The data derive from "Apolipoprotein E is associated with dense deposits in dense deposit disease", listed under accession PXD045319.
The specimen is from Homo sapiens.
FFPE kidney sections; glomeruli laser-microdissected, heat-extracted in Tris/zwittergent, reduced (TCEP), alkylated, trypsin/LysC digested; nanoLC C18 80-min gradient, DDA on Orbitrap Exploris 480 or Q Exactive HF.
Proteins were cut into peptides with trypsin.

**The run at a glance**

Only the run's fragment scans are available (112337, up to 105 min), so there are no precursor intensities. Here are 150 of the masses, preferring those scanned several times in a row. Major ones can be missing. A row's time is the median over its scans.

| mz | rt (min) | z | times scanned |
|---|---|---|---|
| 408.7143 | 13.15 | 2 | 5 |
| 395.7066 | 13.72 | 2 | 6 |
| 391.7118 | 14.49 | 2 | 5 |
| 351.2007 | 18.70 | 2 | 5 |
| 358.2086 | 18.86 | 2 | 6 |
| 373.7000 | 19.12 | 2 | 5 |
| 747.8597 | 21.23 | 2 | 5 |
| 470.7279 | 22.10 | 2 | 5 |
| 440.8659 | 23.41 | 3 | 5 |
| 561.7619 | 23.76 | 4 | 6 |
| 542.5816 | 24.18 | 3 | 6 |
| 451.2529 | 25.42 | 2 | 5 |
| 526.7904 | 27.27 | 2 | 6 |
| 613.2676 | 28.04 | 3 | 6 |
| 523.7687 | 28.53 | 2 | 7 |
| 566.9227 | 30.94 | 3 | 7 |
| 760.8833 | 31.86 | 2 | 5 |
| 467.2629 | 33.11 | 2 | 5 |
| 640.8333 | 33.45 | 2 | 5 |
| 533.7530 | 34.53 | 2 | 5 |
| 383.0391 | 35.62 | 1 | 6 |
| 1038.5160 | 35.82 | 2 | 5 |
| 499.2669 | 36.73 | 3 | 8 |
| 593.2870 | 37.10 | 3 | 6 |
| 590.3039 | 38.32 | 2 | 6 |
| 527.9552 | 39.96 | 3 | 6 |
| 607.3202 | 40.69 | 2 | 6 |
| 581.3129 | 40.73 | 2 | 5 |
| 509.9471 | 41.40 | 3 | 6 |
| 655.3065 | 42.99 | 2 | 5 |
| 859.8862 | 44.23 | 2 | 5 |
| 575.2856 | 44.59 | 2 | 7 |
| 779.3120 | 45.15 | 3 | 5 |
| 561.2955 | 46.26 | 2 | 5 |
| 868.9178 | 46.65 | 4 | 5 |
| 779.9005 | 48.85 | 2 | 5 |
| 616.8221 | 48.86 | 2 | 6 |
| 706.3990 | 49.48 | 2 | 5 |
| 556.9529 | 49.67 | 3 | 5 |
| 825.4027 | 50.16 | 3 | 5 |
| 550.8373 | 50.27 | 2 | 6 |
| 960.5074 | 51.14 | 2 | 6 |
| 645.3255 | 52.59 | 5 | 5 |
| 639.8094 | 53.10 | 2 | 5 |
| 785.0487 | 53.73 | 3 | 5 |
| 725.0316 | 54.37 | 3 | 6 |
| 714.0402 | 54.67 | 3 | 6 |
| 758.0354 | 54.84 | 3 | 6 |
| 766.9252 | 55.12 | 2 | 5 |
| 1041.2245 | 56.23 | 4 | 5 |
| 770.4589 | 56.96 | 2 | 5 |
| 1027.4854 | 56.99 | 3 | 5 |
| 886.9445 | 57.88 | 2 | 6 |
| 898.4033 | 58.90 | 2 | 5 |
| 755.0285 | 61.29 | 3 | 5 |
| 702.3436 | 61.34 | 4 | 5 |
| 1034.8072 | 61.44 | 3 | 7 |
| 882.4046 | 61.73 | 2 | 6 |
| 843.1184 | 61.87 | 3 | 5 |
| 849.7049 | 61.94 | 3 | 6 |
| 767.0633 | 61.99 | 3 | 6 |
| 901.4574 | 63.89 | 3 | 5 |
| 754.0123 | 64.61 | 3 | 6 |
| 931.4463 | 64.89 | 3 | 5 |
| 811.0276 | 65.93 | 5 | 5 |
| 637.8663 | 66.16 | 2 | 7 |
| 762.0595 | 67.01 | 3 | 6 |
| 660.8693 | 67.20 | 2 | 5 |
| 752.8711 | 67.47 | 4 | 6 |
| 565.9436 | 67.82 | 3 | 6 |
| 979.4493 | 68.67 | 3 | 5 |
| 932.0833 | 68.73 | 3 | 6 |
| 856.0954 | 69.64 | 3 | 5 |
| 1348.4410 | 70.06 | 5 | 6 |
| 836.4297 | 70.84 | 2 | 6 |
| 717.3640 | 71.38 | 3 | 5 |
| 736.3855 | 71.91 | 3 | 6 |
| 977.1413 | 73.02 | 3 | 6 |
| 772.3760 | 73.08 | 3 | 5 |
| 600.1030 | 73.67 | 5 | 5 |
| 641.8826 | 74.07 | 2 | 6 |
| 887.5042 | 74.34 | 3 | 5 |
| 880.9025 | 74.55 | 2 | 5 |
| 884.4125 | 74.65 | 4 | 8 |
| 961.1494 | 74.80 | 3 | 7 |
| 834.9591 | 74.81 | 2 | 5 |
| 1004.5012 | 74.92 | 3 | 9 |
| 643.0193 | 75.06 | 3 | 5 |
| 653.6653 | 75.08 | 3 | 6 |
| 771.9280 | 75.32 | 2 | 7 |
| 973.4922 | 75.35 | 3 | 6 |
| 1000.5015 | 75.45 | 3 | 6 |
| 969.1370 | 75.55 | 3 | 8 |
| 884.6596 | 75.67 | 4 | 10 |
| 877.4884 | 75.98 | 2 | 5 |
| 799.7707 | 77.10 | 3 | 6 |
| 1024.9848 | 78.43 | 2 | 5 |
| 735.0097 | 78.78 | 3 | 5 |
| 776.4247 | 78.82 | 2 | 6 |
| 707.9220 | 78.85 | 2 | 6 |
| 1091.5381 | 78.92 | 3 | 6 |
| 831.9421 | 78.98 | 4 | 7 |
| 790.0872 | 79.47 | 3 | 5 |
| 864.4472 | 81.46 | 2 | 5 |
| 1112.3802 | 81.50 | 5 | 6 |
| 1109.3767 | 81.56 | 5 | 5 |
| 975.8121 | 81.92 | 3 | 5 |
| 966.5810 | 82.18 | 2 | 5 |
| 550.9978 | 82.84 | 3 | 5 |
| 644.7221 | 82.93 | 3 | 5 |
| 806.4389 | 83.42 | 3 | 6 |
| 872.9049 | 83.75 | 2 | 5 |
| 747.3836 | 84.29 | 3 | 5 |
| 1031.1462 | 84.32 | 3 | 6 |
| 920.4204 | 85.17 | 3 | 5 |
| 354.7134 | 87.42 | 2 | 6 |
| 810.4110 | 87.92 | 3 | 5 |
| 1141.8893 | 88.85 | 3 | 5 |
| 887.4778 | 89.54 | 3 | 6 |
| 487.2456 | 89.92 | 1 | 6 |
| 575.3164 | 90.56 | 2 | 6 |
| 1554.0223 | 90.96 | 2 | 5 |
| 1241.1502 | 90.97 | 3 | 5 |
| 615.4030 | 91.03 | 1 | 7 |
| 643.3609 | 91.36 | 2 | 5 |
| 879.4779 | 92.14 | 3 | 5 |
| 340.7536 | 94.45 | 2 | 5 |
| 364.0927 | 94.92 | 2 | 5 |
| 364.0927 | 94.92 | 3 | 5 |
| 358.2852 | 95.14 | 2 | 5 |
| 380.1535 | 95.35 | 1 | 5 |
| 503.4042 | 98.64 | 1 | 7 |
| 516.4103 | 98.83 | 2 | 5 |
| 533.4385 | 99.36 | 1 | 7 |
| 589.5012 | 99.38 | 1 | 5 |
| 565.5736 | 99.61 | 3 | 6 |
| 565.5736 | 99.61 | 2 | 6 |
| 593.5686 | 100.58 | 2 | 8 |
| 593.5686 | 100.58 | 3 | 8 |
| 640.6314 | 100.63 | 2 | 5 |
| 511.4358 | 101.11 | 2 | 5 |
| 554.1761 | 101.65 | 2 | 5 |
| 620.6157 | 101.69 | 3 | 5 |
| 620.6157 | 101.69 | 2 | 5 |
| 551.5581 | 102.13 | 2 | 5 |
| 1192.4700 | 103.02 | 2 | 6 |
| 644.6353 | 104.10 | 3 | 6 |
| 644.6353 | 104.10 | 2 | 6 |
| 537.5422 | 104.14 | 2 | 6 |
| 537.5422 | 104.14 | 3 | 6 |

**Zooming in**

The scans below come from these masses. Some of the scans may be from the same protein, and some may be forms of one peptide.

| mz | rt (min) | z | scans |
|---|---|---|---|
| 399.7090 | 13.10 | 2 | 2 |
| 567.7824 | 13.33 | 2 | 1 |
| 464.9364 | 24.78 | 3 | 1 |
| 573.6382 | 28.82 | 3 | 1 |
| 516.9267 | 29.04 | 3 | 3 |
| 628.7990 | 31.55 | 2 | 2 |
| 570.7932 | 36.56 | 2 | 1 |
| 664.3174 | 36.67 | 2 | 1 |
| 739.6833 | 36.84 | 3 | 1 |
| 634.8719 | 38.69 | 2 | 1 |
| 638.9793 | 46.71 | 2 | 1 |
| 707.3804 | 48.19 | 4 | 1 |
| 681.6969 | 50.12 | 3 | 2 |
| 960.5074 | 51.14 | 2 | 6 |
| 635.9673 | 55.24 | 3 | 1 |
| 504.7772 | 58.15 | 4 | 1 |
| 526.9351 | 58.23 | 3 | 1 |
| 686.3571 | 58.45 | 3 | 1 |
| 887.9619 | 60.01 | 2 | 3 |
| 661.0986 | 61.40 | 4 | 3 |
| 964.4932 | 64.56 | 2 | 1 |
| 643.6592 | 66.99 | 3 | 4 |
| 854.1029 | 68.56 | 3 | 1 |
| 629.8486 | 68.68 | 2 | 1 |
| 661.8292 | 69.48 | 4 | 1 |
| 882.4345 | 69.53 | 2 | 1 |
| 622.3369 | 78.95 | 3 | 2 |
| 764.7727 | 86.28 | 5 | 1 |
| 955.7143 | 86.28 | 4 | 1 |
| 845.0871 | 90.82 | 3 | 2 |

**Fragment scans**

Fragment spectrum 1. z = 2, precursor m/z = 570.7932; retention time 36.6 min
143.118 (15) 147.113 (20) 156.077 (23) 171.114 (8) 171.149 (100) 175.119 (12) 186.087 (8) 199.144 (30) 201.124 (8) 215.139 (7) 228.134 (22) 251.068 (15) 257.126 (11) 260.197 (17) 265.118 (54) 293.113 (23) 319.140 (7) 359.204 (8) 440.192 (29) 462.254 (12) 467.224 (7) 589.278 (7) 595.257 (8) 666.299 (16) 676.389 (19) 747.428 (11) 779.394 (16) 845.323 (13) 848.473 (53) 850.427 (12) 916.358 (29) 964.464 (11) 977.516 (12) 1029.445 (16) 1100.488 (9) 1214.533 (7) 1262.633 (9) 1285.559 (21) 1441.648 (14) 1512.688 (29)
Fragment matches: 147.113 = y1; 260.197 = y2; 462.254 = y4; 676.389 = y6; 747.428 = y7; 848.473 = y8; 977.516 = y9; 293.113 = b2; 265.118 = a2
Best match: YETATLSDIK
ID confidence: 0.99
Source protein: Alpha-actinin-4 (ACTN4, O43707)

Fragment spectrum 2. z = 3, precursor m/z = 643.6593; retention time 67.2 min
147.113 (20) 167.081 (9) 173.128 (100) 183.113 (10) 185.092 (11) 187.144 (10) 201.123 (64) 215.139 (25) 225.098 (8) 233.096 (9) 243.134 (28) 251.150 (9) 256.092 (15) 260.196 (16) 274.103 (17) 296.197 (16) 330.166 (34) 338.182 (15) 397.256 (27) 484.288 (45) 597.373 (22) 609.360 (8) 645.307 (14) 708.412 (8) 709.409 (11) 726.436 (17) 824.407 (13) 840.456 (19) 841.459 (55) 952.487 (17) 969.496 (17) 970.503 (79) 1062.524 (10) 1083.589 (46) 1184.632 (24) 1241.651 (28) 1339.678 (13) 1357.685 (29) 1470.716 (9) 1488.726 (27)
Fragment matches: 147.113 = y1; 260.196 = y2; 397.256 = y3; 484.288 = y4; 597.373 = y5; 840.456 = y7; 969.496 = y8; 201.123 = b2; 183.113 = b2-H2O; 296.197 = b3-H2O; 173.128 = a2; 256.092 = int(N[+0.9840]GT-H2O); 274.103 = int(N[+0.9840]GT); 330.166 = int(SIE); 338.182 = int(LSH)
Best match: ISIEMN[+0.9840]GTLEDQLSHLK
ID confidence: 0.95
Source protein: Alpha-actinin-4 (ACTN4, O43707)

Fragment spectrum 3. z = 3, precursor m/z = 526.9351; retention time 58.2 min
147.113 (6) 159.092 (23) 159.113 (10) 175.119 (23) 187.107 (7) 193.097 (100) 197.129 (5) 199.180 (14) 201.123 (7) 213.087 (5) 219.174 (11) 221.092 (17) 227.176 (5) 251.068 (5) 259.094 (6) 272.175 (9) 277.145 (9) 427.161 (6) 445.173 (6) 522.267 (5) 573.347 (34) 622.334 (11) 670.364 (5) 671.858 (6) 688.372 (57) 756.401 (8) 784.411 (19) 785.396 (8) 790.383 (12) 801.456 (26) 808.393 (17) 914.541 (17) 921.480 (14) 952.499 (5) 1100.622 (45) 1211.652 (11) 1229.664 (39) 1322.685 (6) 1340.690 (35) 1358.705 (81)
Fragment matches: 175.119 = y1; 573.347 = y4; 688.372 = y5; 801.456 = y6; 914.541 = y7; 1100.622 = y8; 1229.664 = y9; 1358.705 = y10; 221.092 = b2; 670.364 = y5-H2O; 1211.652 = y9-H2O; 1340.690 = y10-H2O; 193.097 = a2; 199.180 = int(LL-CO); 227.176 = int(LL); 259.094 = int(EE); 427.161 = int(EEW-H2O); 445.173 = int(EEW); 159.092 = immonium W
Best match: GYEEWLLN[+0.9840]EIRR
ID confidence: 0.98
Source protein: Alpha-actinin-4 (ACTN4, O43707) (or a close relative)

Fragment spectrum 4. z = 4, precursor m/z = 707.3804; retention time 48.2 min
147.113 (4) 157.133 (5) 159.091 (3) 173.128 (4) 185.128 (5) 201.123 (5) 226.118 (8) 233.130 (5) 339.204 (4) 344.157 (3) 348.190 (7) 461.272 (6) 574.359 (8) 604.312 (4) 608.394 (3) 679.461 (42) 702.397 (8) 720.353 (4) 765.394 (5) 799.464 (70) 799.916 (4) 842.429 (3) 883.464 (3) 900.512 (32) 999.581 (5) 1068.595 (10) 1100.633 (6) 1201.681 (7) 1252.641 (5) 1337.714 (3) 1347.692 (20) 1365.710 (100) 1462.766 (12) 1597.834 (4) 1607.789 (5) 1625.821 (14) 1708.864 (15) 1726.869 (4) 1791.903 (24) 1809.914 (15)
Fragment matches: 147.113 = y1; 348.190 = y3; 461.272 = y4; 574.359 = y5; 799.464 = y7; 900.512 = y8; 999.581 = y9; 1100.633 = y10; 1201.681 = y11; 185.128 = b2; 765.394 = b7; 1365.710 = b13; 1462.766 = b14; 1625.821 = b15; 1726.869 = b16; 1347.692 = b13-H2O; 1607.789 = b15-H2O; 1708.864 = b16-H2O; 1809.914 = b17-H2O; 157.133 = a2; 1337.714 = a13; 1597.834 = a15; 173.128 = int(LS-CO); 201.123 = int(LS); 226.118 = int(PQ); 339.204 = int(PQI)
Best match: IAESNHIK[+14.0157]LSGSNPYTTVTPQIINSK
ID confidence: 0.80
Source protein: Alpha-actinin-4 (ACTN4, O43707), if the peptide is right

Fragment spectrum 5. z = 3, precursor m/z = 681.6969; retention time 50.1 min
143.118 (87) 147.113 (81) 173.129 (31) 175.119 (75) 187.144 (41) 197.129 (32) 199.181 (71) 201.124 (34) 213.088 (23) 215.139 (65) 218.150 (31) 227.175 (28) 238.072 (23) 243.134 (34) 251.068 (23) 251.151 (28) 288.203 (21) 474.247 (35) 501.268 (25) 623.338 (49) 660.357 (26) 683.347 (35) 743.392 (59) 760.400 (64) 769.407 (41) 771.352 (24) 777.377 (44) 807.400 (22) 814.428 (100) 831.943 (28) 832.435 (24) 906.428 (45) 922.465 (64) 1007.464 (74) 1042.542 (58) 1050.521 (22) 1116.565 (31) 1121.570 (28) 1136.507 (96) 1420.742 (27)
Fragment matches: 147.113 = y1; 218.150 = y2; 623.338 = y5; 760.400 = y6; 1116.565 = y9; 501.268 = b4; 743.392 = b6; 814.428 = b7; 1042.542 = b9; 1420.742 = b12; 831.943 = b14(2+); 201.124 = y2-NH3; 213.088 = b2-H2O
Best match: TEK[+14.0157]QLEAIDQLHLEYAK
ID confidence: 0.85
Source protein: Alpha-actinin-4 (ACTN4, O43707)

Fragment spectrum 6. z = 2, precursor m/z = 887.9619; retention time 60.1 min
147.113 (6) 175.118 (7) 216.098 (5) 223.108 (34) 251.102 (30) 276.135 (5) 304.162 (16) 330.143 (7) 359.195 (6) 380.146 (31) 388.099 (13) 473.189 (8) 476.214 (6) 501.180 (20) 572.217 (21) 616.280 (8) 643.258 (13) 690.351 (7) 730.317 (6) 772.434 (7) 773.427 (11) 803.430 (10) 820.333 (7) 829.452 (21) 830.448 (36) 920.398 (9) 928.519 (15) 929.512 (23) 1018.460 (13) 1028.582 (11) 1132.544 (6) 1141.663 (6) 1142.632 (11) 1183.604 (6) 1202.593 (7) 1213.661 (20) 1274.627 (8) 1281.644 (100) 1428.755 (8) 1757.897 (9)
Fragment matches: 147.113 = y1; 773.427 = y6; 830.448 = y7; 929.512 = y8; 1028.582 = y9; 1142.632 = y10; 1213.661 = y11; 1428.755 = y13; 276.135 = b2; 359.195 = y3-H2O; 330.143 = b3-NH3; 616.280 = b6-NH3; 730.317 = b7-NH3
Best match: QFASQANVVGPWIQ[+0.9840]TK
ID confidence: 0.85
Source protein: Alpha-actinin-4 (ACTN4, O43707)

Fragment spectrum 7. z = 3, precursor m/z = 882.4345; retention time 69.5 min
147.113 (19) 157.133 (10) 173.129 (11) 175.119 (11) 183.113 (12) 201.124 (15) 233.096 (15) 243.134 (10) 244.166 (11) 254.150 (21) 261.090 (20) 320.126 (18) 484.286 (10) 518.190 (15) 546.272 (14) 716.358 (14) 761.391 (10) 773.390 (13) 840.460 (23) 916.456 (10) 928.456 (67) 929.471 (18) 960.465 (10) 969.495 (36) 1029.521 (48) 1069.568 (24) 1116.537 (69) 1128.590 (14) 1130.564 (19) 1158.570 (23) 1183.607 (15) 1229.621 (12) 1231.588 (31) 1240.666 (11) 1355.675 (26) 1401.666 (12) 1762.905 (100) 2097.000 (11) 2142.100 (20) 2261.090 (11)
Fragment matches: 147.113 = y1; 484.286 = y4; 840.460 = y7; 969.495 = y8; 1240.666 = y11; 1355.675 = y12; 2142.100 = y19; 261.090 = b2; 916.456 = b8; 1029.521 = b9; 1158.570 = b10; 1183.607 = y21-H2O(2+); 233.096 = a2
Best match: MEEIGRISIEMN[+0.9840]GTLEDQLSHLK with an M+1 precursor
ID confidence: 0.90
Source protein: Alpha-actinin-4 (ACTN4, O43707)

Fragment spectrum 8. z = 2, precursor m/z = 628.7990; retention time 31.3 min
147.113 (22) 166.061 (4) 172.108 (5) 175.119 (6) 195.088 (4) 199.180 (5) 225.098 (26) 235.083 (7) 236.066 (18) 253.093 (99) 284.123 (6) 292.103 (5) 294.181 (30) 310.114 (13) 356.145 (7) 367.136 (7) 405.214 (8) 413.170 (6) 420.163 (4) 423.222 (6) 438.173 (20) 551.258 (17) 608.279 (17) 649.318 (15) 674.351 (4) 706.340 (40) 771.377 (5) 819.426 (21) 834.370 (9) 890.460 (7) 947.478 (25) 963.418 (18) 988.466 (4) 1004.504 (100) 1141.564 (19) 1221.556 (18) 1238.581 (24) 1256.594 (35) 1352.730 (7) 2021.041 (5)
Fragment matches: 147.113 = y1; 294.181 = y2; 423.222 = y3; 649.318 = y5; 706.340 = y6; 819.426 = y7; 890.460 = y8; 947.478 = y9; 1004.504 = y10; 1141.564 = y11; 253.093 = b2; 310.114 = b3; 367.136 = b4; 438.173 = b5; 551.258 = b6; 608.279 = b7; 834.370 = b9; 963.418 = b10; 405.214 = y3-H2O; 235.083 = b2-H2O; 292.103 = b3-H2O; 420.163 = b5-H2O; 225.098 = a2; 1256.594 = precursor; 195.088 = int(HG); 284.123 = int(GPE); 356.145 = int(PEE); 413.170 = int(GPEE)
Best match: DHGGALGPEEFK
ID confidence: 0.99
Source protein: Alpha-actinin-4 (ACTN4, O43707)

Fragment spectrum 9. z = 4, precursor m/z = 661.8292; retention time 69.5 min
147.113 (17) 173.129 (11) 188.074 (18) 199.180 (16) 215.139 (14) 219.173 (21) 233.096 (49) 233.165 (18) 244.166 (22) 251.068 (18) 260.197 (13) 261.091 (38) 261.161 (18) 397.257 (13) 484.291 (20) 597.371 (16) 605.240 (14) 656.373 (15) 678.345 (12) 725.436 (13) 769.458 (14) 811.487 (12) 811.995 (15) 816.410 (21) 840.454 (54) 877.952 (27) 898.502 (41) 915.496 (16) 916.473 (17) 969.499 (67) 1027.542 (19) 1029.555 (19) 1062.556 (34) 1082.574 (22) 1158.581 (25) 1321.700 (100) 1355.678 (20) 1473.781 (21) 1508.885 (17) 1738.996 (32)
Against scan 2, this peptide measures about 715.33 Da heavier. The peaks in common include scan 2's y1, y2, y3, y4, y5, y7 and y8.
Fragment matches: 147.113 = y1; 260.197 = y2; 397.257 = y3; 484.291 = y4; 597.371 = y5; 725.436 = y6; 840.454 = y7; 969.499 = y8; 1082.574 = y9; 1355.678 = y12; 678.345 = y12(2+); 261.091 = b2; 1029.555 = b9; 1158.581 = b10; 1062.556 = y19-H2O(2+); 233.096 = a2; 215.139 = int(TL)
Best match: MEEIGRISIEMN[+0.9840]GTLEDQLSHLK
ID confidence: 0.95
Source protein: Alpha-actinin-4 (ACTN4, O43707)

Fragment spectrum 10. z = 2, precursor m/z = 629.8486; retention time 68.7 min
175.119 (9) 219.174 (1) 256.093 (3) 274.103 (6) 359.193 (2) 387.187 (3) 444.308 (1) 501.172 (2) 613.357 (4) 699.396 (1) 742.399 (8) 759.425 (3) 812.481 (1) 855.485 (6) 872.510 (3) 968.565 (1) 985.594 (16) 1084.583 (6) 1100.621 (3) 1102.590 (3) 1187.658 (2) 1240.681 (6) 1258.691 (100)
Fragment matches: 175.119 = y1; 444.308 = y3; 759.425 = y5; 872.510 = y6; 985.594 = y7; 1100.621 = y8; 1187.658 = y9; 274.103 = b3; 387.187 = b4; 1084.583 = b9; 613.357 = y4-NH3; 742.399 = y5-NH3; 855.485 = y6-NH3; 968.565 = y7-NH3; 256.093 = b3-H2O; 359.193 = a4; 1258.691 = precursor
Best match: ASDLLEWIRR
ID confidence: 0.99
Source protein: Alpha-actinin-4 (ACTN4, O43707) (or a close relative)

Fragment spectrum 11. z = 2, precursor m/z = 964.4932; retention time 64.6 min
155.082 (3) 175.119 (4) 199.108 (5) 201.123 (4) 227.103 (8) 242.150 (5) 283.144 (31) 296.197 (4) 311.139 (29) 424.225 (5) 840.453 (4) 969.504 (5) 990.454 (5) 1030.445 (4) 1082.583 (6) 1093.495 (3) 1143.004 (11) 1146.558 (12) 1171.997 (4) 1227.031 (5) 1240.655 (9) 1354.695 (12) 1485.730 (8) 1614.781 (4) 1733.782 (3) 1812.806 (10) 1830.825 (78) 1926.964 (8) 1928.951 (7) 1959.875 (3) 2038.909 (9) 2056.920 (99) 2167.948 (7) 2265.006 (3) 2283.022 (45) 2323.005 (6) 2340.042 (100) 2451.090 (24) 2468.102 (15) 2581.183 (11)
Against scan 2, the neutral mass is about 0.98 Da lighter. Recurring here: that scan's b2, y7 and y8.
Fragment matches: 840.453 = y7; 969.504 = y8; 1082.583 = y9; 1240.655 = y11; 1354.695 = y12; 1485.730 = y13; 1614.781 = y14; 201.123 = b2; 296.197 = b3-H2O
Best match: ISIEMNGTLEDQLSHLK
ID confidence: 0.90
Source protein: Alpha-actinin-4 (ACTN4, O43707)
Likely also present: FYLQGPEPEPGQGTEDRFVMYMGSR, 3+, precursor 964.44. Ions: 175.119 = y1; 311.139 = b2; 424.225 = b3; 990.454 = y8; 1146.558 = y9; 1733.782 = y15; 1830.825 = y16; 1959.875 = y17; 2056.920 = y18; 2283.022 = y20; 2340.042 = y21; 2468.102 = y22; 2581.183 = y23

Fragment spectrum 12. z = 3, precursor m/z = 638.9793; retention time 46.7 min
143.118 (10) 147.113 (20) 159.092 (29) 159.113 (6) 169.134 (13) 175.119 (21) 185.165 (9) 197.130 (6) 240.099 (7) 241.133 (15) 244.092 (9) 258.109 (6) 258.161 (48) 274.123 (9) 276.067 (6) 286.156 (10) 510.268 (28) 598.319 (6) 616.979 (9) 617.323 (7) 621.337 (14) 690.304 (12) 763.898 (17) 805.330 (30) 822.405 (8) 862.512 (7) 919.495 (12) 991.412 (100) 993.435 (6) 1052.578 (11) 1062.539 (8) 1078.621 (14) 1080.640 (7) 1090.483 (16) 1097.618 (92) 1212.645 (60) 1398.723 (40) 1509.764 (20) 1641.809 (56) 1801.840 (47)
Fragment matches: 175.119 = y1; 1097.618 = y10; 1212.645 = y11; 1398.723 = y12; 763.898 = y13(2+); 1641.809 = y14; 1801.840 = y15; 274.123 = b2; 1509.764 = y13-NH3; 244.092 = int(DQ); 276.067 = int(C[+57.0215]D); 159.092 = immonium W
Best match: IC[+57.0215]DQWDALGSLTHSRR
ID confidence: 0.90
Source protein: Alpha-actinin-4 (ACTN4, O43707)

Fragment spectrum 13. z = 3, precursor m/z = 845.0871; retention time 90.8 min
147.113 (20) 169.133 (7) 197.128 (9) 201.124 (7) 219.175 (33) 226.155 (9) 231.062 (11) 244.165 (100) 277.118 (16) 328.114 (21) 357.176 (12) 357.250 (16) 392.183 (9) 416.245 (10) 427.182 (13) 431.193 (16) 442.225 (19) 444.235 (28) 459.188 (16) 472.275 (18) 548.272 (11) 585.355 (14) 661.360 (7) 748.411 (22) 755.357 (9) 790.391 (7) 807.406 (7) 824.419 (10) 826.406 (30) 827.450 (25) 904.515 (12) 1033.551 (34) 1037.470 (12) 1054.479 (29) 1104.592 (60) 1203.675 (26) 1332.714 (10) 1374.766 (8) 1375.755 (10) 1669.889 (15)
Fragment matches: 147.113 = y1; 244.165 = y2; 357.250 = y3; 472.275 = y4; 585.355 = y5; 904.515 = y7; 1033.551 = y8; 1104.592 = y9; 1203.675 = y10; 1332.714 = y11; 231.062 = b2; 328.114 = b3; 427.182 = b4; 755.357 = b7; 1054.479 = b10; 226.155 = y2-H2O; 824.419 = y14-NH3(2+); 169.133 = int(PV-CO); 197.128 = int(PV); 201.124 = int(VT); 277.118 = int(FE); 357.176 = int(AEK[+27.9949]); 392.183 = int(YLD); 548.272 = int(K[+27.9949]YLD)
Best match: DDPVTNLNNAFEVAEK[+27.9949]YLDIPK
ID confidence: 0.90
Source protein: Alpha-actinin-4 (ACTN4, O43707)

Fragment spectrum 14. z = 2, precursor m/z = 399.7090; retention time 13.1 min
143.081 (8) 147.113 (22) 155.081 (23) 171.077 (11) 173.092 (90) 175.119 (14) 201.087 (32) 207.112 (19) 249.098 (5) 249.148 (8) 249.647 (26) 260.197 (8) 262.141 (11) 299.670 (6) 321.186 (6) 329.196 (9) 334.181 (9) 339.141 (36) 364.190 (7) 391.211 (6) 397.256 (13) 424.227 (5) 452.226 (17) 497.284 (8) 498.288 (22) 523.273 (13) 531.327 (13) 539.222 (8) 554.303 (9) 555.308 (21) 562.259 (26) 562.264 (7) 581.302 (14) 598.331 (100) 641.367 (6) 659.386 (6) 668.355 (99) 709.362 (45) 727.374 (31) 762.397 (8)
Fragment matches: 147.113 = y1; 260.197 = y2; 397.256 = y3; 598.331 = y5; 299.670 = y5(2+); 727.374 = y6; 364.190 = y6(2+); 201.087 = b2; 539.222 = b5; 581.302 = y5-NH3; 709.362 = y6-H2O; 173.092 = a2; 339.141 = int(SNH); 452.226 = int(SNHI)
Best match: AESNHIK
ID confidence: 0.98
Source protein: Alpha-actinin-4 (ACTN4, O43707)

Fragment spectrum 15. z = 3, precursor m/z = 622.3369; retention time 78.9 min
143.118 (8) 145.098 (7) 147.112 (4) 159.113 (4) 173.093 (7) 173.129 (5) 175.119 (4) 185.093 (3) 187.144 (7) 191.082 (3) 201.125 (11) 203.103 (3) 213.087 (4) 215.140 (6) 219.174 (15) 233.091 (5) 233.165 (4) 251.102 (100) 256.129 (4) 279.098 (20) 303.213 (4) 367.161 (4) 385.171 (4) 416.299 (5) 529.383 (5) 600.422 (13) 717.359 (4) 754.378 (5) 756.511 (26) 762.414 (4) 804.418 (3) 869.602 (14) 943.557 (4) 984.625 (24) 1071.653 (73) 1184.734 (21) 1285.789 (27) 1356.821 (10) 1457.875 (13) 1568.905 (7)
Fragment matches: 147.112 = y1; 303.213 = y2; 416.299 = y3; 529.383 = y4; 600.422 = y5; 756.511 = y6; 869.602 = y7; 984.625 = y8; 1071.653 = y9; 1184.734 = y10; 1285.789 = y11; 1356.821 = y12; 1457.875 = y13; 279.098 = b2; 1568.905 = y14-H2O; 251.102 = a2; 145.098 = int(TA-CO); 173.093 = int(TA); 173.129 = int(LS-CO); 187.144 = int(TL-CO); 201.125 = int(LS); 215.140 = int(TL)
Best match: DYETATLSDIK[+27.9949]ALIRK
ID confidence: 0.90
Source protein: Alpha-actinin-4 (ACTN4, O43707)

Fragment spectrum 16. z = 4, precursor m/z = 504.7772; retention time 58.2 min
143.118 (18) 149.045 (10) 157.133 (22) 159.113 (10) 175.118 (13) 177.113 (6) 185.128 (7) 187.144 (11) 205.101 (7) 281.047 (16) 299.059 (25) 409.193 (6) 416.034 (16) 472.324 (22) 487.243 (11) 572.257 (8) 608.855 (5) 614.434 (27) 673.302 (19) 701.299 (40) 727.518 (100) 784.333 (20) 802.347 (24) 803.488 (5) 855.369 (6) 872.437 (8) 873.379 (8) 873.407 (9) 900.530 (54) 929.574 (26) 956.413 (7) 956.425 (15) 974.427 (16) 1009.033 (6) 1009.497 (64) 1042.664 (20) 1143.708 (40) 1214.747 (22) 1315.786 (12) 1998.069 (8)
Fragment matches: 175.118 = y1; 472.324 = y4; 614.434 = y5; 727.518 = y6; 929.574 = y8; 1042.664 = y9; 1143.708 = y10; 1214.747 = y11; 1315.786 = y12; 409.193 = b3; 205.101 = b3(2+); 572.257 = b4; 701.299 = b5; 802.347 = b6; 873.379 = b7; 974.427 = b8; 784.333 = b6-H2O; 855.369 = b7-H2O; 956.425 = b8-H2O; 673.302 = a5; 157.133 = int(AL-CO); 185.128 = int(AL)
Best match: HRDYETATLSDIK[+14.0157]ALIR
ID confidence: 0.90
Source protein: Alpha-actinin-4 (ACTN4, O43707)

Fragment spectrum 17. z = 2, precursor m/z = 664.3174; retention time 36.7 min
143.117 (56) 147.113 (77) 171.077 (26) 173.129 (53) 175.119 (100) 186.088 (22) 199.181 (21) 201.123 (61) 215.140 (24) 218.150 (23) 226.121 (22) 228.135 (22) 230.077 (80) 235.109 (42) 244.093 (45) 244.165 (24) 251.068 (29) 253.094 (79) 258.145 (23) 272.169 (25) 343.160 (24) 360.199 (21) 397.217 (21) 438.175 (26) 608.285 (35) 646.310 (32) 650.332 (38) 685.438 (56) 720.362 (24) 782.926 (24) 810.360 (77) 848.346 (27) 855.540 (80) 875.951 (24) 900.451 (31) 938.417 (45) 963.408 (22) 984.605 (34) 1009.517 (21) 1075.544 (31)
Against scan 8, the neutral mass is about 71.04 Da heavier. Shared peaks include that scan's b2, b5, b7 and b10. Moved by the same mass: scan 8's y1 to 218.150 (y2 here), y5 to 720.362 (y6 here), y10 to 1075.544 (y11 here).
Fragment matches: 218.150 = y2; 720.362 = y6; 1075.544 = y11; 253.094 = b2; 438.175 = b5; 608.285 = b7; 963.408 = b10; 201.123 = y2-NH3
Best match: DHGGALGPEEFKA
ID confidence: 0.80
Source protein: Alpha-actinin-4 (ACTN4, O43707), if the peptide is right

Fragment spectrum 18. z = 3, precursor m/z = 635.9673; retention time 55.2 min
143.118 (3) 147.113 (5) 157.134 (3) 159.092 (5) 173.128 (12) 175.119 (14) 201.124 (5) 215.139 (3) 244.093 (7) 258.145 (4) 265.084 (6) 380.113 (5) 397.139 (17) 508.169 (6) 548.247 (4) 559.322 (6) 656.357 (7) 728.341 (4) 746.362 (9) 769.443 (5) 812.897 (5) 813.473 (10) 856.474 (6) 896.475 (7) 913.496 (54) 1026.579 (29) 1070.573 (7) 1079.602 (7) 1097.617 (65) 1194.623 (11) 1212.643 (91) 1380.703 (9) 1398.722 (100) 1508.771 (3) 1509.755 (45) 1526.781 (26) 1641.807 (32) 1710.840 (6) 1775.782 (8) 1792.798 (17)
Relative to scan 12, the neutral mass is about 9.04 Da lighter. Shared peaks include that scan's y1, y10, y11, y12 and y14. Shifted by that mass: scan 12's b2 to 265.084, y15 to 1792.798.
Fragment matches: 175.119 = y1; 656.357 = y5; 769.443 = y6; 856.474 = y7; 913.496 = y8; 1026.579 = y9; 1097.617 = y10; 1212.643 = y11; 1398.722 = y12; 1526.781 = y13; 1641.807 = y14; 1792.798 = y15; 265.084 = b2; 380.113 = b3; 508.169 = b4; 896.475 = y8-NH3; 1079.602 = y10-H2O; 1194.623 = y11-H2O; 1380.703 = y12-H2O; 1508.771 = y13-H2O; 1509.755 = y13-NH3; 812.897 = y14-NH3(2+); 1775.782 = y15-NH3; 173.128 = int(SL-CO); 201.124 = int(SL); 215.139 = int(LT); 244.093 = int(DQ); 258.145 = int(LGS); 159.092 = immonium W
Best match: IC[+47.9847]DQWDALGSLTHSRR
ID confidence: 0.90
Source protein: Alpha-actinin-4 (ACTN4, O43707)

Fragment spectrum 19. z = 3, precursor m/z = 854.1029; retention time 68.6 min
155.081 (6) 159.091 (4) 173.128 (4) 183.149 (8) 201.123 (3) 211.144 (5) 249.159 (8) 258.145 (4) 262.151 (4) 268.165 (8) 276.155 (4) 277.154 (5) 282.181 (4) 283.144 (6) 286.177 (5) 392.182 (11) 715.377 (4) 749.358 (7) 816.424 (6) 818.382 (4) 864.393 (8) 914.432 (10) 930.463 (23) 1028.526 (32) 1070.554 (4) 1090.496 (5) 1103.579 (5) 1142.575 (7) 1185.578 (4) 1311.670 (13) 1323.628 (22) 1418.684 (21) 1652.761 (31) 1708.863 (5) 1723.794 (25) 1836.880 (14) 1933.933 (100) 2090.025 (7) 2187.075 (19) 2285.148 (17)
Fragment matches: 276.155 = y2; 715.377 = y6; 816.424 = y7; 930.463 = y8; 1028.526 = y18(2+); 1142.575 = y20(2+); 277.154 = b2; 392.182 = b3; 1103.579 = b9; 1418.684 = b12; 2285.148 = b20; 258.145 = y2-H2O; 249.159 = a2
Best match: YLDIPK[+14.0157]MLDAEDIVNTARPDEK
ID confidence: 0.35
Source protein: Alpha-actinin-4 (ACTN4, O43707), if the peptide is right

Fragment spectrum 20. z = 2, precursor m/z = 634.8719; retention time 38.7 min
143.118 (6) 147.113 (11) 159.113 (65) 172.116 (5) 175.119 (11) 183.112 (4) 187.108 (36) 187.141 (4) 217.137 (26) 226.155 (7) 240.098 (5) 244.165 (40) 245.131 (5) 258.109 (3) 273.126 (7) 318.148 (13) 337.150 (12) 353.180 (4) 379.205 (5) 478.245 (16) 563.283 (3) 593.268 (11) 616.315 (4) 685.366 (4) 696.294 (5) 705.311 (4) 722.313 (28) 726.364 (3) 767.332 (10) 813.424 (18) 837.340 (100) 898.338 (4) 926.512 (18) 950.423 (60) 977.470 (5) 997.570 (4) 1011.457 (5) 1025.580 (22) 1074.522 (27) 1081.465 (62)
Fragment matches: 147.113 = y1; 244.165 = y2; 685.366 = b5; 813.424 = b6; 926.512 = b7; 1025.580 = b8; 226.155 = y2-H2O
Best match: WEK[+14.0157]VQQLVPK
ID confidence: 0.80
Lower-ranked matches: WE[+14.0157]KVQQLVPK [0.10]
Source protein: Alpha-actinin-4 (ACTN4, O43707)

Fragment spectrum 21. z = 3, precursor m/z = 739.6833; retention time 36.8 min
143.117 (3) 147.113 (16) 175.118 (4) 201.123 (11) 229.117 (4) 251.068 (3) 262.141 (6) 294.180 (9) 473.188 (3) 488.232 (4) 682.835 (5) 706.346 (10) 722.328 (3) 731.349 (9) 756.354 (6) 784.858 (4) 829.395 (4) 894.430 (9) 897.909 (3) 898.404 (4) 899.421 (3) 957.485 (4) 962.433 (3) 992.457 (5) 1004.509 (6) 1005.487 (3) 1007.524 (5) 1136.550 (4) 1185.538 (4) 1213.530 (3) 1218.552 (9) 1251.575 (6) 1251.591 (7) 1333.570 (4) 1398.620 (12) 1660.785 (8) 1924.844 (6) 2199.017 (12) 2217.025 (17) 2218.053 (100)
Fragment matches: nothing assigned
Best match: not identified

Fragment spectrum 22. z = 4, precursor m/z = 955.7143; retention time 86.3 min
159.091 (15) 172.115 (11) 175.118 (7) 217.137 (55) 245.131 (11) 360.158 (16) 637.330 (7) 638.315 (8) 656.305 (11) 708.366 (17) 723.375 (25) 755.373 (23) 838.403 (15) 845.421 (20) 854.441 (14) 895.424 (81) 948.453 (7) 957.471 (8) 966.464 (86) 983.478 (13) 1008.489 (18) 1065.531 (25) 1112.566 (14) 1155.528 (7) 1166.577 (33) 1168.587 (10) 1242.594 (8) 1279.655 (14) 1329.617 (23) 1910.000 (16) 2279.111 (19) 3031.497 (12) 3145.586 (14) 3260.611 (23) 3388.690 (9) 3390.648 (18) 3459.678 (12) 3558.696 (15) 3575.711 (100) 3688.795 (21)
Fragment matches: 637.330 = y6; 708.366 = y7; 845.421 = y8; 1008.489 = y9; 1242.594 = y11; 1329.617 = y12; 2279.111 = y20; 3145.586 = y28; 3260.611 = y29; 3575.711 = y32; 3688.795 = y33; 245.131 = b2; 360.158 = b3; 656.305 = y12-H2O(2+); 3558.696 = y32-NH3; 1155.528 = b11-H2O; 217.137 = a2
Best match: MLDAEDIVNTARPDEK[+14.0157]AIMTYVSSFYHAFSGAQK
ID confidence: 0.25
Source protein: Alpha-actinin-4 (ACTN4, O43707), if the peptide is right

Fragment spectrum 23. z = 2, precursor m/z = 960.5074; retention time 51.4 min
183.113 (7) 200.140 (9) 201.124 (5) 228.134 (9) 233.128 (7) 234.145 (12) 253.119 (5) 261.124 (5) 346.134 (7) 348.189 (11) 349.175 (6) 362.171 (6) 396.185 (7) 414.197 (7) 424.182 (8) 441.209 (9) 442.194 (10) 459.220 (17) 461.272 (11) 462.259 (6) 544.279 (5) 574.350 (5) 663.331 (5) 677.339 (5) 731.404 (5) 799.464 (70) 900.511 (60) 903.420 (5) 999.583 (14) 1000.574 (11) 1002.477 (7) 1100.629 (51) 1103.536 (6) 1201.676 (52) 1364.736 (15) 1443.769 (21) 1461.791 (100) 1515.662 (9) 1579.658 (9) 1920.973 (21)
Fragment matches: 234.145 = y2; 348.189 = y3; 461.272 = y4; 574.350 = y5; 799.464 = y7; 900.511 = y8; 999.583 = y9; 1100.629 = y10; 1201.676 = y11; 1364.736 = y12; 1461.791 = y13; 731.404 = y13(2+); 201.124 = b2; 459.220 = b5; 1443.769 = y13-H2O; 183.113 = b2-H2O; 441.209 = b5-H2O; 442.194 = b5-NH3; 903.420 = b9-H2O; 1002.477 = b10-H2O; 1103.536 = b11-H2O; 200.140 = int(IN-CO); 228.134 = int(IN); 233.128 = int(PY-CO); 261.124 = int(PY); 346.134 = int(SGSN); 362.171 = int(PYT); 663.331 = int(PYTTVT)
Best match: LSGSNPYTTVTPQIINSK
ID confidence: 0.99
Source protein: Alpha-actinin-4 (ACTN4, O43707)

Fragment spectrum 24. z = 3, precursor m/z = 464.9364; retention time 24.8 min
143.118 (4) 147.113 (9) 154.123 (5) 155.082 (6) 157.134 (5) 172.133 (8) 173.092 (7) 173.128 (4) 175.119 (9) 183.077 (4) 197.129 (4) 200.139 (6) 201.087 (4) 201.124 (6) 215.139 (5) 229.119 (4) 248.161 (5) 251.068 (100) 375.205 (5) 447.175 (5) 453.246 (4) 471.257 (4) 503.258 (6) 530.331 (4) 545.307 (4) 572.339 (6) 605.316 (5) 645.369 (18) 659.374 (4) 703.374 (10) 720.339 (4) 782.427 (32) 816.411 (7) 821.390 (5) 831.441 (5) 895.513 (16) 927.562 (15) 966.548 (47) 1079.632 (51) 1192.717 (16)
Fragment matches: 175.119 = y1; 503.258 = y4; 645.369 = y5; 782.427 = y6; 895.513 = y7; 966.548 = y8; 1079.632 = y9; 1192.717 = y10; 201.087 = b2; 183.077 = b2-H2O; 173.092 = a2; 471.257 = int(K[+14.0157]EAQ)
Best match: EAILAIHK[+14.0157]EAQR
ID confidence: 0.90
Source protein: Alpha-actinin-4 (ACTN4, O43707)

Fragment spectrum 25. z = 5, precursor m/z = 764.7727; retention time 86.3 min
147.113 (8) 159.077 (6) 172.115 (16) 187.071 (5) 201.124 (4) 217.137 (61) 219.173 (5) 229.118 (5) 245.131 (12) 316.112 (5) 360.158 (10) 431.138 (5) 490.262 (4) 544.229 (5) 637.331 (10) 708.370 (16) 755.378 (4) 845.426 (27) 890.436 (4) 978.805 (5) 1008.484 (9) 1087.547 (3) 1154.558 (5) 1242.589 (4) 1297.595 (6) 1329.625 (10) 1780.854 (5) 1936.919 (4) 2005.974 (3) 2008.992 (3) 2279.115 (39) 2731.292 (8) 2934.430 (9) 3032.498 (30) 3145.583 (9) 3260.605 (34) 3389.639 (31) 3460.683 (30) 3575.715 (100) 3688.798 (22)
Fragment matches: 147.113 = y1; 490.262 = y5; 637.331 = y6; 708.370 = y7; 845.426 = y8; 1008.484 = y9; 1242.589 = y11; 1936.919 = y17; 2279.115 = y20; 3032.498 = y27; 3145.583 = y28; 3260.605 = y29; 1087.547 = y29(3+); 3389.639 = y30; 3460.683 = y31; 3575.715 = y32; 3688.798 = y33; 245.131 = b2; 360.158 = b3; 217.137 = a2; 159.077 = int(DA-CO); 187.071 = int(DA); 201.124 = int(LD-CO); 229.118 = int(LD); 316.112 = int(DAE); 431.138 = int(DAED)
Best match: MLDAEDIVNTARPDEK[+14.0157]AIMTYVSSFYHAFSGAQK
ID confidence: 0.55
Lower-ranked matches: MLDAEDIVNTAR[+14.0157]PDEKAIMTYVSSFYHAFSGAQK [0.10]; MLDAEDIVNTARPDE[+14.0157]KAIMTYVSSFYHAFSGAQK [0.10]; MLDAEDIVNTARPD[+14.0157]EKAIMTYVSSFYHAFSGAQK [0.05]
Source protein: Alpha-actinin-4 (ACTN4, O43707), if the peptide is right

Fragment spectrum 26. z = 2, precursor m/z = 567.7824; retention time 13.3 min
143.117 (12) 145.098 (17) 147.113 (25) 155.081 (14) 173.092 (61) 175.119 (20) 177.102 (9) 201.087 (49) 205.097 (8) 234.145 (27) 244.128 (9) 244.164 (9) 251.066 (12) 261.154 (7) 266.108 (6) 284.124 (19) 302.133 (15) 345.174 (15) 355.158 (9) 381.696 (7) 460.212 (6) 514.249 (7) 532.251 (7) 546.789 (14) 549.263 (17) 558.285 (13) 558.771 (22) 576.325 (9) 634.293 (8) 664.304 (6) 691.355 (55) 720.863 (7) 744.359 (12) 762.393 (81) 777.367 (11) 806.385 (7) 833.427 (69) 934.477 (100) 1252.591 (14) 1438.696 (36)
Fragment matches: 147.113 = y1; 576.325 = y4; 691.355 = y5; 762.393 = y6; 381.696 = y6(2+); 833.427 = y7; 934.477 = y8; 201.087 = b2; 302.133 = b3; 284.124 = b3-H2O; 355.158 = b4-H2O; 173.092 = a2; 558.771 = precursor-H2O(2+); 244.128 = int(TAA)
Best match: AETAAN[+0.9840]RIC[+57.0215]K
ID confidence: 0.95
Source protein: Alpha-actinin-4 (ACTN4, O43707) (or a close relative)

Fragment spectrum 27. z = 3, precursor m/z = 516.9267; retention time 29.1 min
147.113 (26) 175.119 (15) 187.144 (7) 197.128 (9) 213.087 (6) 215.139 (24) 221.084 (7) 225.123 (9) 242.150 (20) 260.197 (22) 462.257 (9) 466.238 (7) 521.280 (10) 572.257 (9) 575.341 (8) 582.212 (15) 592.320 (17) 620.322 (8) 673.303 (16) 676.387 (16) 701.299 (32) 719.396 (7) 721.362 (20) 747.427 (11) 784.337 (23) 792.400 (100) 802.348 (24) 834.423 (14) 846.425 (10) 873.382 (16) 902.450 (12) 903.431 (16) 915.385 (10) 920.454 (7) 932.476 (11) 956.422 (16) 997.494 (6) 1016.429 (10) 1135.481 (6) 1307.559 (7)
Relative to scan 1, this peptide measures about 408.19 Da heavier. The peaks in common include scan 1's y1, y2, y4, y6 and y7. Shifted by that mass: scan 1's b2 to 701.299 (b5 here).
Fragment matches: 147.113 = y1; 260.197 = y2; 462.257 = y4; 575.341 = y5; 676.387 = y6; 747.427 = y7; 572.257 = b4; 701.299 = b5; 802.348 = b6; 873.382 = b7; 784.337 = b6-H2O; 956.422 = b8-H2O; 673.303 = a5
Best match: HRDYETATLSDIK
ID confidence: 0.99
Source protein: Alpha-actinin-4 (ACTN4, O43707)

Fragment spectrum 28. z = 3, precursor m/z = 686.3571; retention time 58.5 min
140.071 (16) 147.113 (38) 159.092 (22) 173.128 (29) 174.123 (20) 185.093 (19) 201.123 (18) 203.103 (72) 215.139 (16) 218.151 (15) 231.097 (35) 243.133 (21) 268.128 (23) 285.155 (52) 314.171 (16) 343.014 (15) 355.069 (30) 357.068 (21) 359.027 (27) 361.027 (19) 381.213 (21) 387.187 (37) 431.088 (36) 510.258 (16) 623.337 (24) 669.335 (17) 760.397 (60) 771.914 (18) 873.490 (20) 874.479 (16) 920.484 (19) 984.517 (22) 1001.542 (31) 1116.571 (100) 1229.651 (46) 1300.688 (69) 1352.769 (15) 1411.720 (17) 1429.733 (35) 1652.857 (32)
Relative to scan 5, this peptide measures about 13.98 Da heavier. Recurring here: scan 5's y1, y2, y5, y6 and y9.
Fragment matches: 147.113 = y1; 218.151 = y2; 381.213 = y3; 510.258 = y4; 623.337 = y5; 760.397 = y6; 873.490 = y7; 1001.542 = y8; 1116.571 = y9; 1229.651 = y10; 1300.688 = y11; 1429.733 = y12; 771.914 = y13(2+); 231.097 = b2; 387.187 = b3; 201.123 = y2-NH3; 984.517 = y8-NH3; 1411.720 = y12-H2O; 1652.857 = y14-H2O; 185.093 = b3-H2O(2+); 203.103 = a2; 215.139 = int(LE-CO); 243.133 = int(LE); 285.155 = int(K[+27.9949]Q); 314.171 = int(LEA)
Best match: TEK[+27.9949]QLEAIDQLHLEYAK
ID confidence: 0.90
Source protein: Alpha-actinin-4 (ACTN4, O43707)

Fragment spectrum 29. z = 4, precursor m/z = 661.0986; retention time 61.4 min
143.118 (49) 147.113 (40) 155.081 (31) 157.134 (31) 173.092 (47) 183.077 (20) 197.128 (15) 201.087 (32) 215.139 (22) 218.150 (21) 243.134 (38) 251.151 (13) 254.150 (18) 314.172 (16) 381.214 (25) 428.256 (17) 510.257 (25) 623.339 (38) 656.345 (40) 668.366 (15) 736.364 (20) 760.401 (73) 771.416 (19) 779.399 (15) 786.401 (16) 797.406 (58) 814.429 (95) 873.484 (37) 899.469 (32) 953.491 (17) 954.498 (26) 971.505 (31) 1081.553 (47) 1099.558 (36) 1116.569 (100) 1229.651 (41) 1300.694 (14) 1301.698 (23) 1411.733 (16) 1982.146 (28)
Compared with scan 28, the neutral mass is about 584.32 Da heavier. Shared peaks include scan 28's y3, y4, y5, y6, y7, y9, y10 and y11. Moved by the same mass: that scan's b3 to 971.505 (b8 here).
Fragment matches: 147.113 = y1; 218.150 = y2; 381.214 = y3; 510.257 = y4; 623.339 = y5; 760.401 = y6; 873.484 = y7; 1116.569 = y9; 1229.651 = y10; 1300.694 = y11; 814.429 = y20(3+); 201.087 = b2; 314.172 = b3; 971.505 = b8; 1099.558 = b9; 1411.733 = y12-H2O; 183.077 = b2-H2O; 953.491 = b8-H2O; 1081.553 = b9-H2O; 173.092 = a2; 215.139 = int(LE-CO); 243.134 = int(LE); 251.151 = int(LH); 143.118 = immonium K(ac); 1301.698 = y11 isotope
Best match: EALEKTEK[+42.0106]QLEAIDQLHLEYAK
ID confidence: 0.85
Source protein: Alpha-actinin-4 (ACTN4, O43707)

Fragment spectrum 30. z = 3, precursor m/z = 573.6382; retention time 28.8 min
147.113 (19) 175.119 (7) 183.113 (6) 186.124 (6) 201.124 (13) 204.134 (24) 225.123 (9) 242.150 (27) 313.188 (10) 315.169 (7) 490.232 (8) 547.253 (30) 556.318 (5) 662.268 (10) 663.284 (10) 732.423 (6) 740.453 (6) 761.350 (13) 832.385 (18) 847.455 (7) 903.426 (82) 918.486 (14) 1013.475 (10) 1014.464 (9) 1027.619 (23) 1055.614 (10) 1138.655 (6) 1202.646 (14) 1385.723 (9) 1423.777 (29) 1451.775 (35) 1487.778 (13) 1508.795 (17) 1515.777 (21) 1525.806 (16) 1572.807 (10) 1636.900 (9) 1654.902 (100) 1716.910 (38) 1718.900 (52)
Fragment matches: 147.113 = y1; 204.134 = y2; 490.232 = y9(2+); 740.453 = b6; 1055.614 = b9; 1202.646 = b10; 1515.777 = b13; 1572.807 = b14; 186.124 = y2-H2O; 315.169 = y3-H2O; 1385.723 = y13-CH4SO; 1138.655 = b10-CH4SO; 1451.775 = b13-CH4SO; 1508.795 = b14-CH4SO; 1027.619 = a9; 1487.778 = a13; 1718.900 = precursor
Best match: LRISNRPAFM[+15.9949]PSEGK
ID confidence: 0.45
Lower-ranked matches: LRLSNRPAFM[+15.9949]PSEGK [0.45]
Source protein: Alpha-actinin-4 (ACTN4, O43707) (or a close relative)
Likely also present: LQAAVDGPMDK, 2+, precursor 572.79. Ions: 242.150 = b2; 313.188 = b3; 547.253 = y5; 761.350 = y7; 832.385 = y8; 903.426 = y9

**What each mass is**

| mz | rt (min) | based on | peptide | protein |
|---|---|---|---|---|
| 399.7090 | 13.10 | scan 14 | AESNHIK | ACTN4 |
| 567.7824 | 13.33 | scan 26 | AETAAN[+0.9840]RIC[+57.0215]K | ACTN4 (or a close relative) |
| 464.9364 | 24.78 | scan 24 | EAILAIHK[+14.0157]EAQR | ACTN4 |
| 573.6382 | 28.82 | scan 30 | LRISNRPAFM[+15.9949]PSEGK (I or L uncertain) | ACTN4 (or a close relative) |
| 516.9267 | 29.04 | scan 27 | HRDYETATLSDIK | ACTN4 |
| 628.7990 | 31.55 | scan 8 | DHGGALGPEEFK | ACTN4 |
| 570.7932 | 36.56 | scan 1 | YETATLSDIK | ACTN4 |
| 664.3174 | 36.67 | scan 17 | DHGGALGPEEFKA (uncertain) | ACTN4, if the peptide is right |
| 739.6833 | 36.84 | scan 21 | unassigned | - |
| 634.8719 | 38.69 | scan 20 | WEK[+14.0157]VQQLVPK (site uncertain) | ACTN4 |
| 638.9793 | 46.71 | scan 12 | IC[+57.0215]DQWDALGSLTHSRR | ACTN4 |
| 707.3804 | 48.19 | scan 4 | IAESNHIK[+14.0157]LSGSNPYTTVTPQIINSK (uncertain) | ACTN4, if the peptide is right |
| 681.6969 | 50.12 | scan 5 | TEK[+14.0157]QLEAIDQLHLEYAK | ACTN4 |
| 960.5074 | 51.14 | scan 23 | LSGSNPYTTVTPQIINSK | ACTN4 |
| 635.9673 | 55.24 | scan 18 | IC[+47.9847]DQWDALGSLTHSRR | ACTN4 |
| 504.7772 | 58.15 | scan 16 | HRDYETATLSDIK[+14.0157]ALIR | ACTN4 |
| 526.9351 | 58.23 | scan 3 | GYEEWLLN[+0.9840]EIRR | ACTN4 (or a close relative) |
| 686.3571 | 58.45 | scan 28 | TEK[+27.9949]QLEAIDQLHLEYAK | ACTN4 |
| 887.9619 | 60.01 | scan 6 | QFASQANVVGPWIQ[+0.9840]TK | ACTN4 |
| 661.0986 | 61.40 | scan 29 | EALEKTEK[+42.0106]QLEAIDQLHLEYAK | ACTN4 |
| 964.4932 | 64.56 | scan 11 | ISIEMNGTLEDQLSHLK | ACTN4 |
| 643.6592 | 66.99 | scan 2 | ISIEMN[+0.9840]GTLEDQLSHLK | ACTN4 |
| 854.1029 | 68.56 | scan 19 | YLDIPK[+14.0157]MLDAEDIVNTARPDEK (only a guess) | ACTN4, if the peptide is right |
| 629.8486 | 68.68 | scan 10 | ASDLLEWIRR | ACTN4 (or a close relative) |
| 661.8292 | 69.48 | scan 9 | MEEIGRISIEMN[+0.9840]GTLEDQLSHLK | ACTN4 |
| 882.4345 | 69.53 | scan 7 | MEEIGRISIEMN[+0.9840]GTLEDQLSHLK with an M+1 precursor | ACTN4 |
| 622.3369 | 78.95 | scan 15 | DYETATLSDIK[+27.9949]ALIRK | ACTN4 |
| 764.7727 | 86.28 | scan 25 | MLDAEDIVNTARPDEK[+14.0157]AIMTYVSSFYHAFSGAQK (uncertain) | ACTN4, if the peptide is right |
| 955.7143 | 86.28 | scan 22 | MLDAEDIVNTARPDEK[+14.0157]AIMTYVSSFYHAFSGAQK (only a guess) | ACTN4, if the peptide is right |
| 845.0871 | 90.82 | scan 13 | DDPVTNLNNAFEVAEK[+27.9949]YLDIPK | ACTN4 |

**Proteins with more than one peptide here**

- Scans 1, 2, 3, 5, 6, 7, 8, 9, 10, 11, 12, 13, 14, 15, 16, 18, 20, 23, 24, 26, 27, 28, 29 and 30: 20 peptides of Alpha-actinin-4 (ACTN4, O43707). These scans cover residues 218-239, 274-283, 302-311, 364-378, 396-407, 438-455, 498-535, 585-596, 598-632, 653-691 and 780-791 of its 911 residues. 4 of the peptides could also come from a close relative. Scans 4, 17, 19, 22 and 25 may belong here too.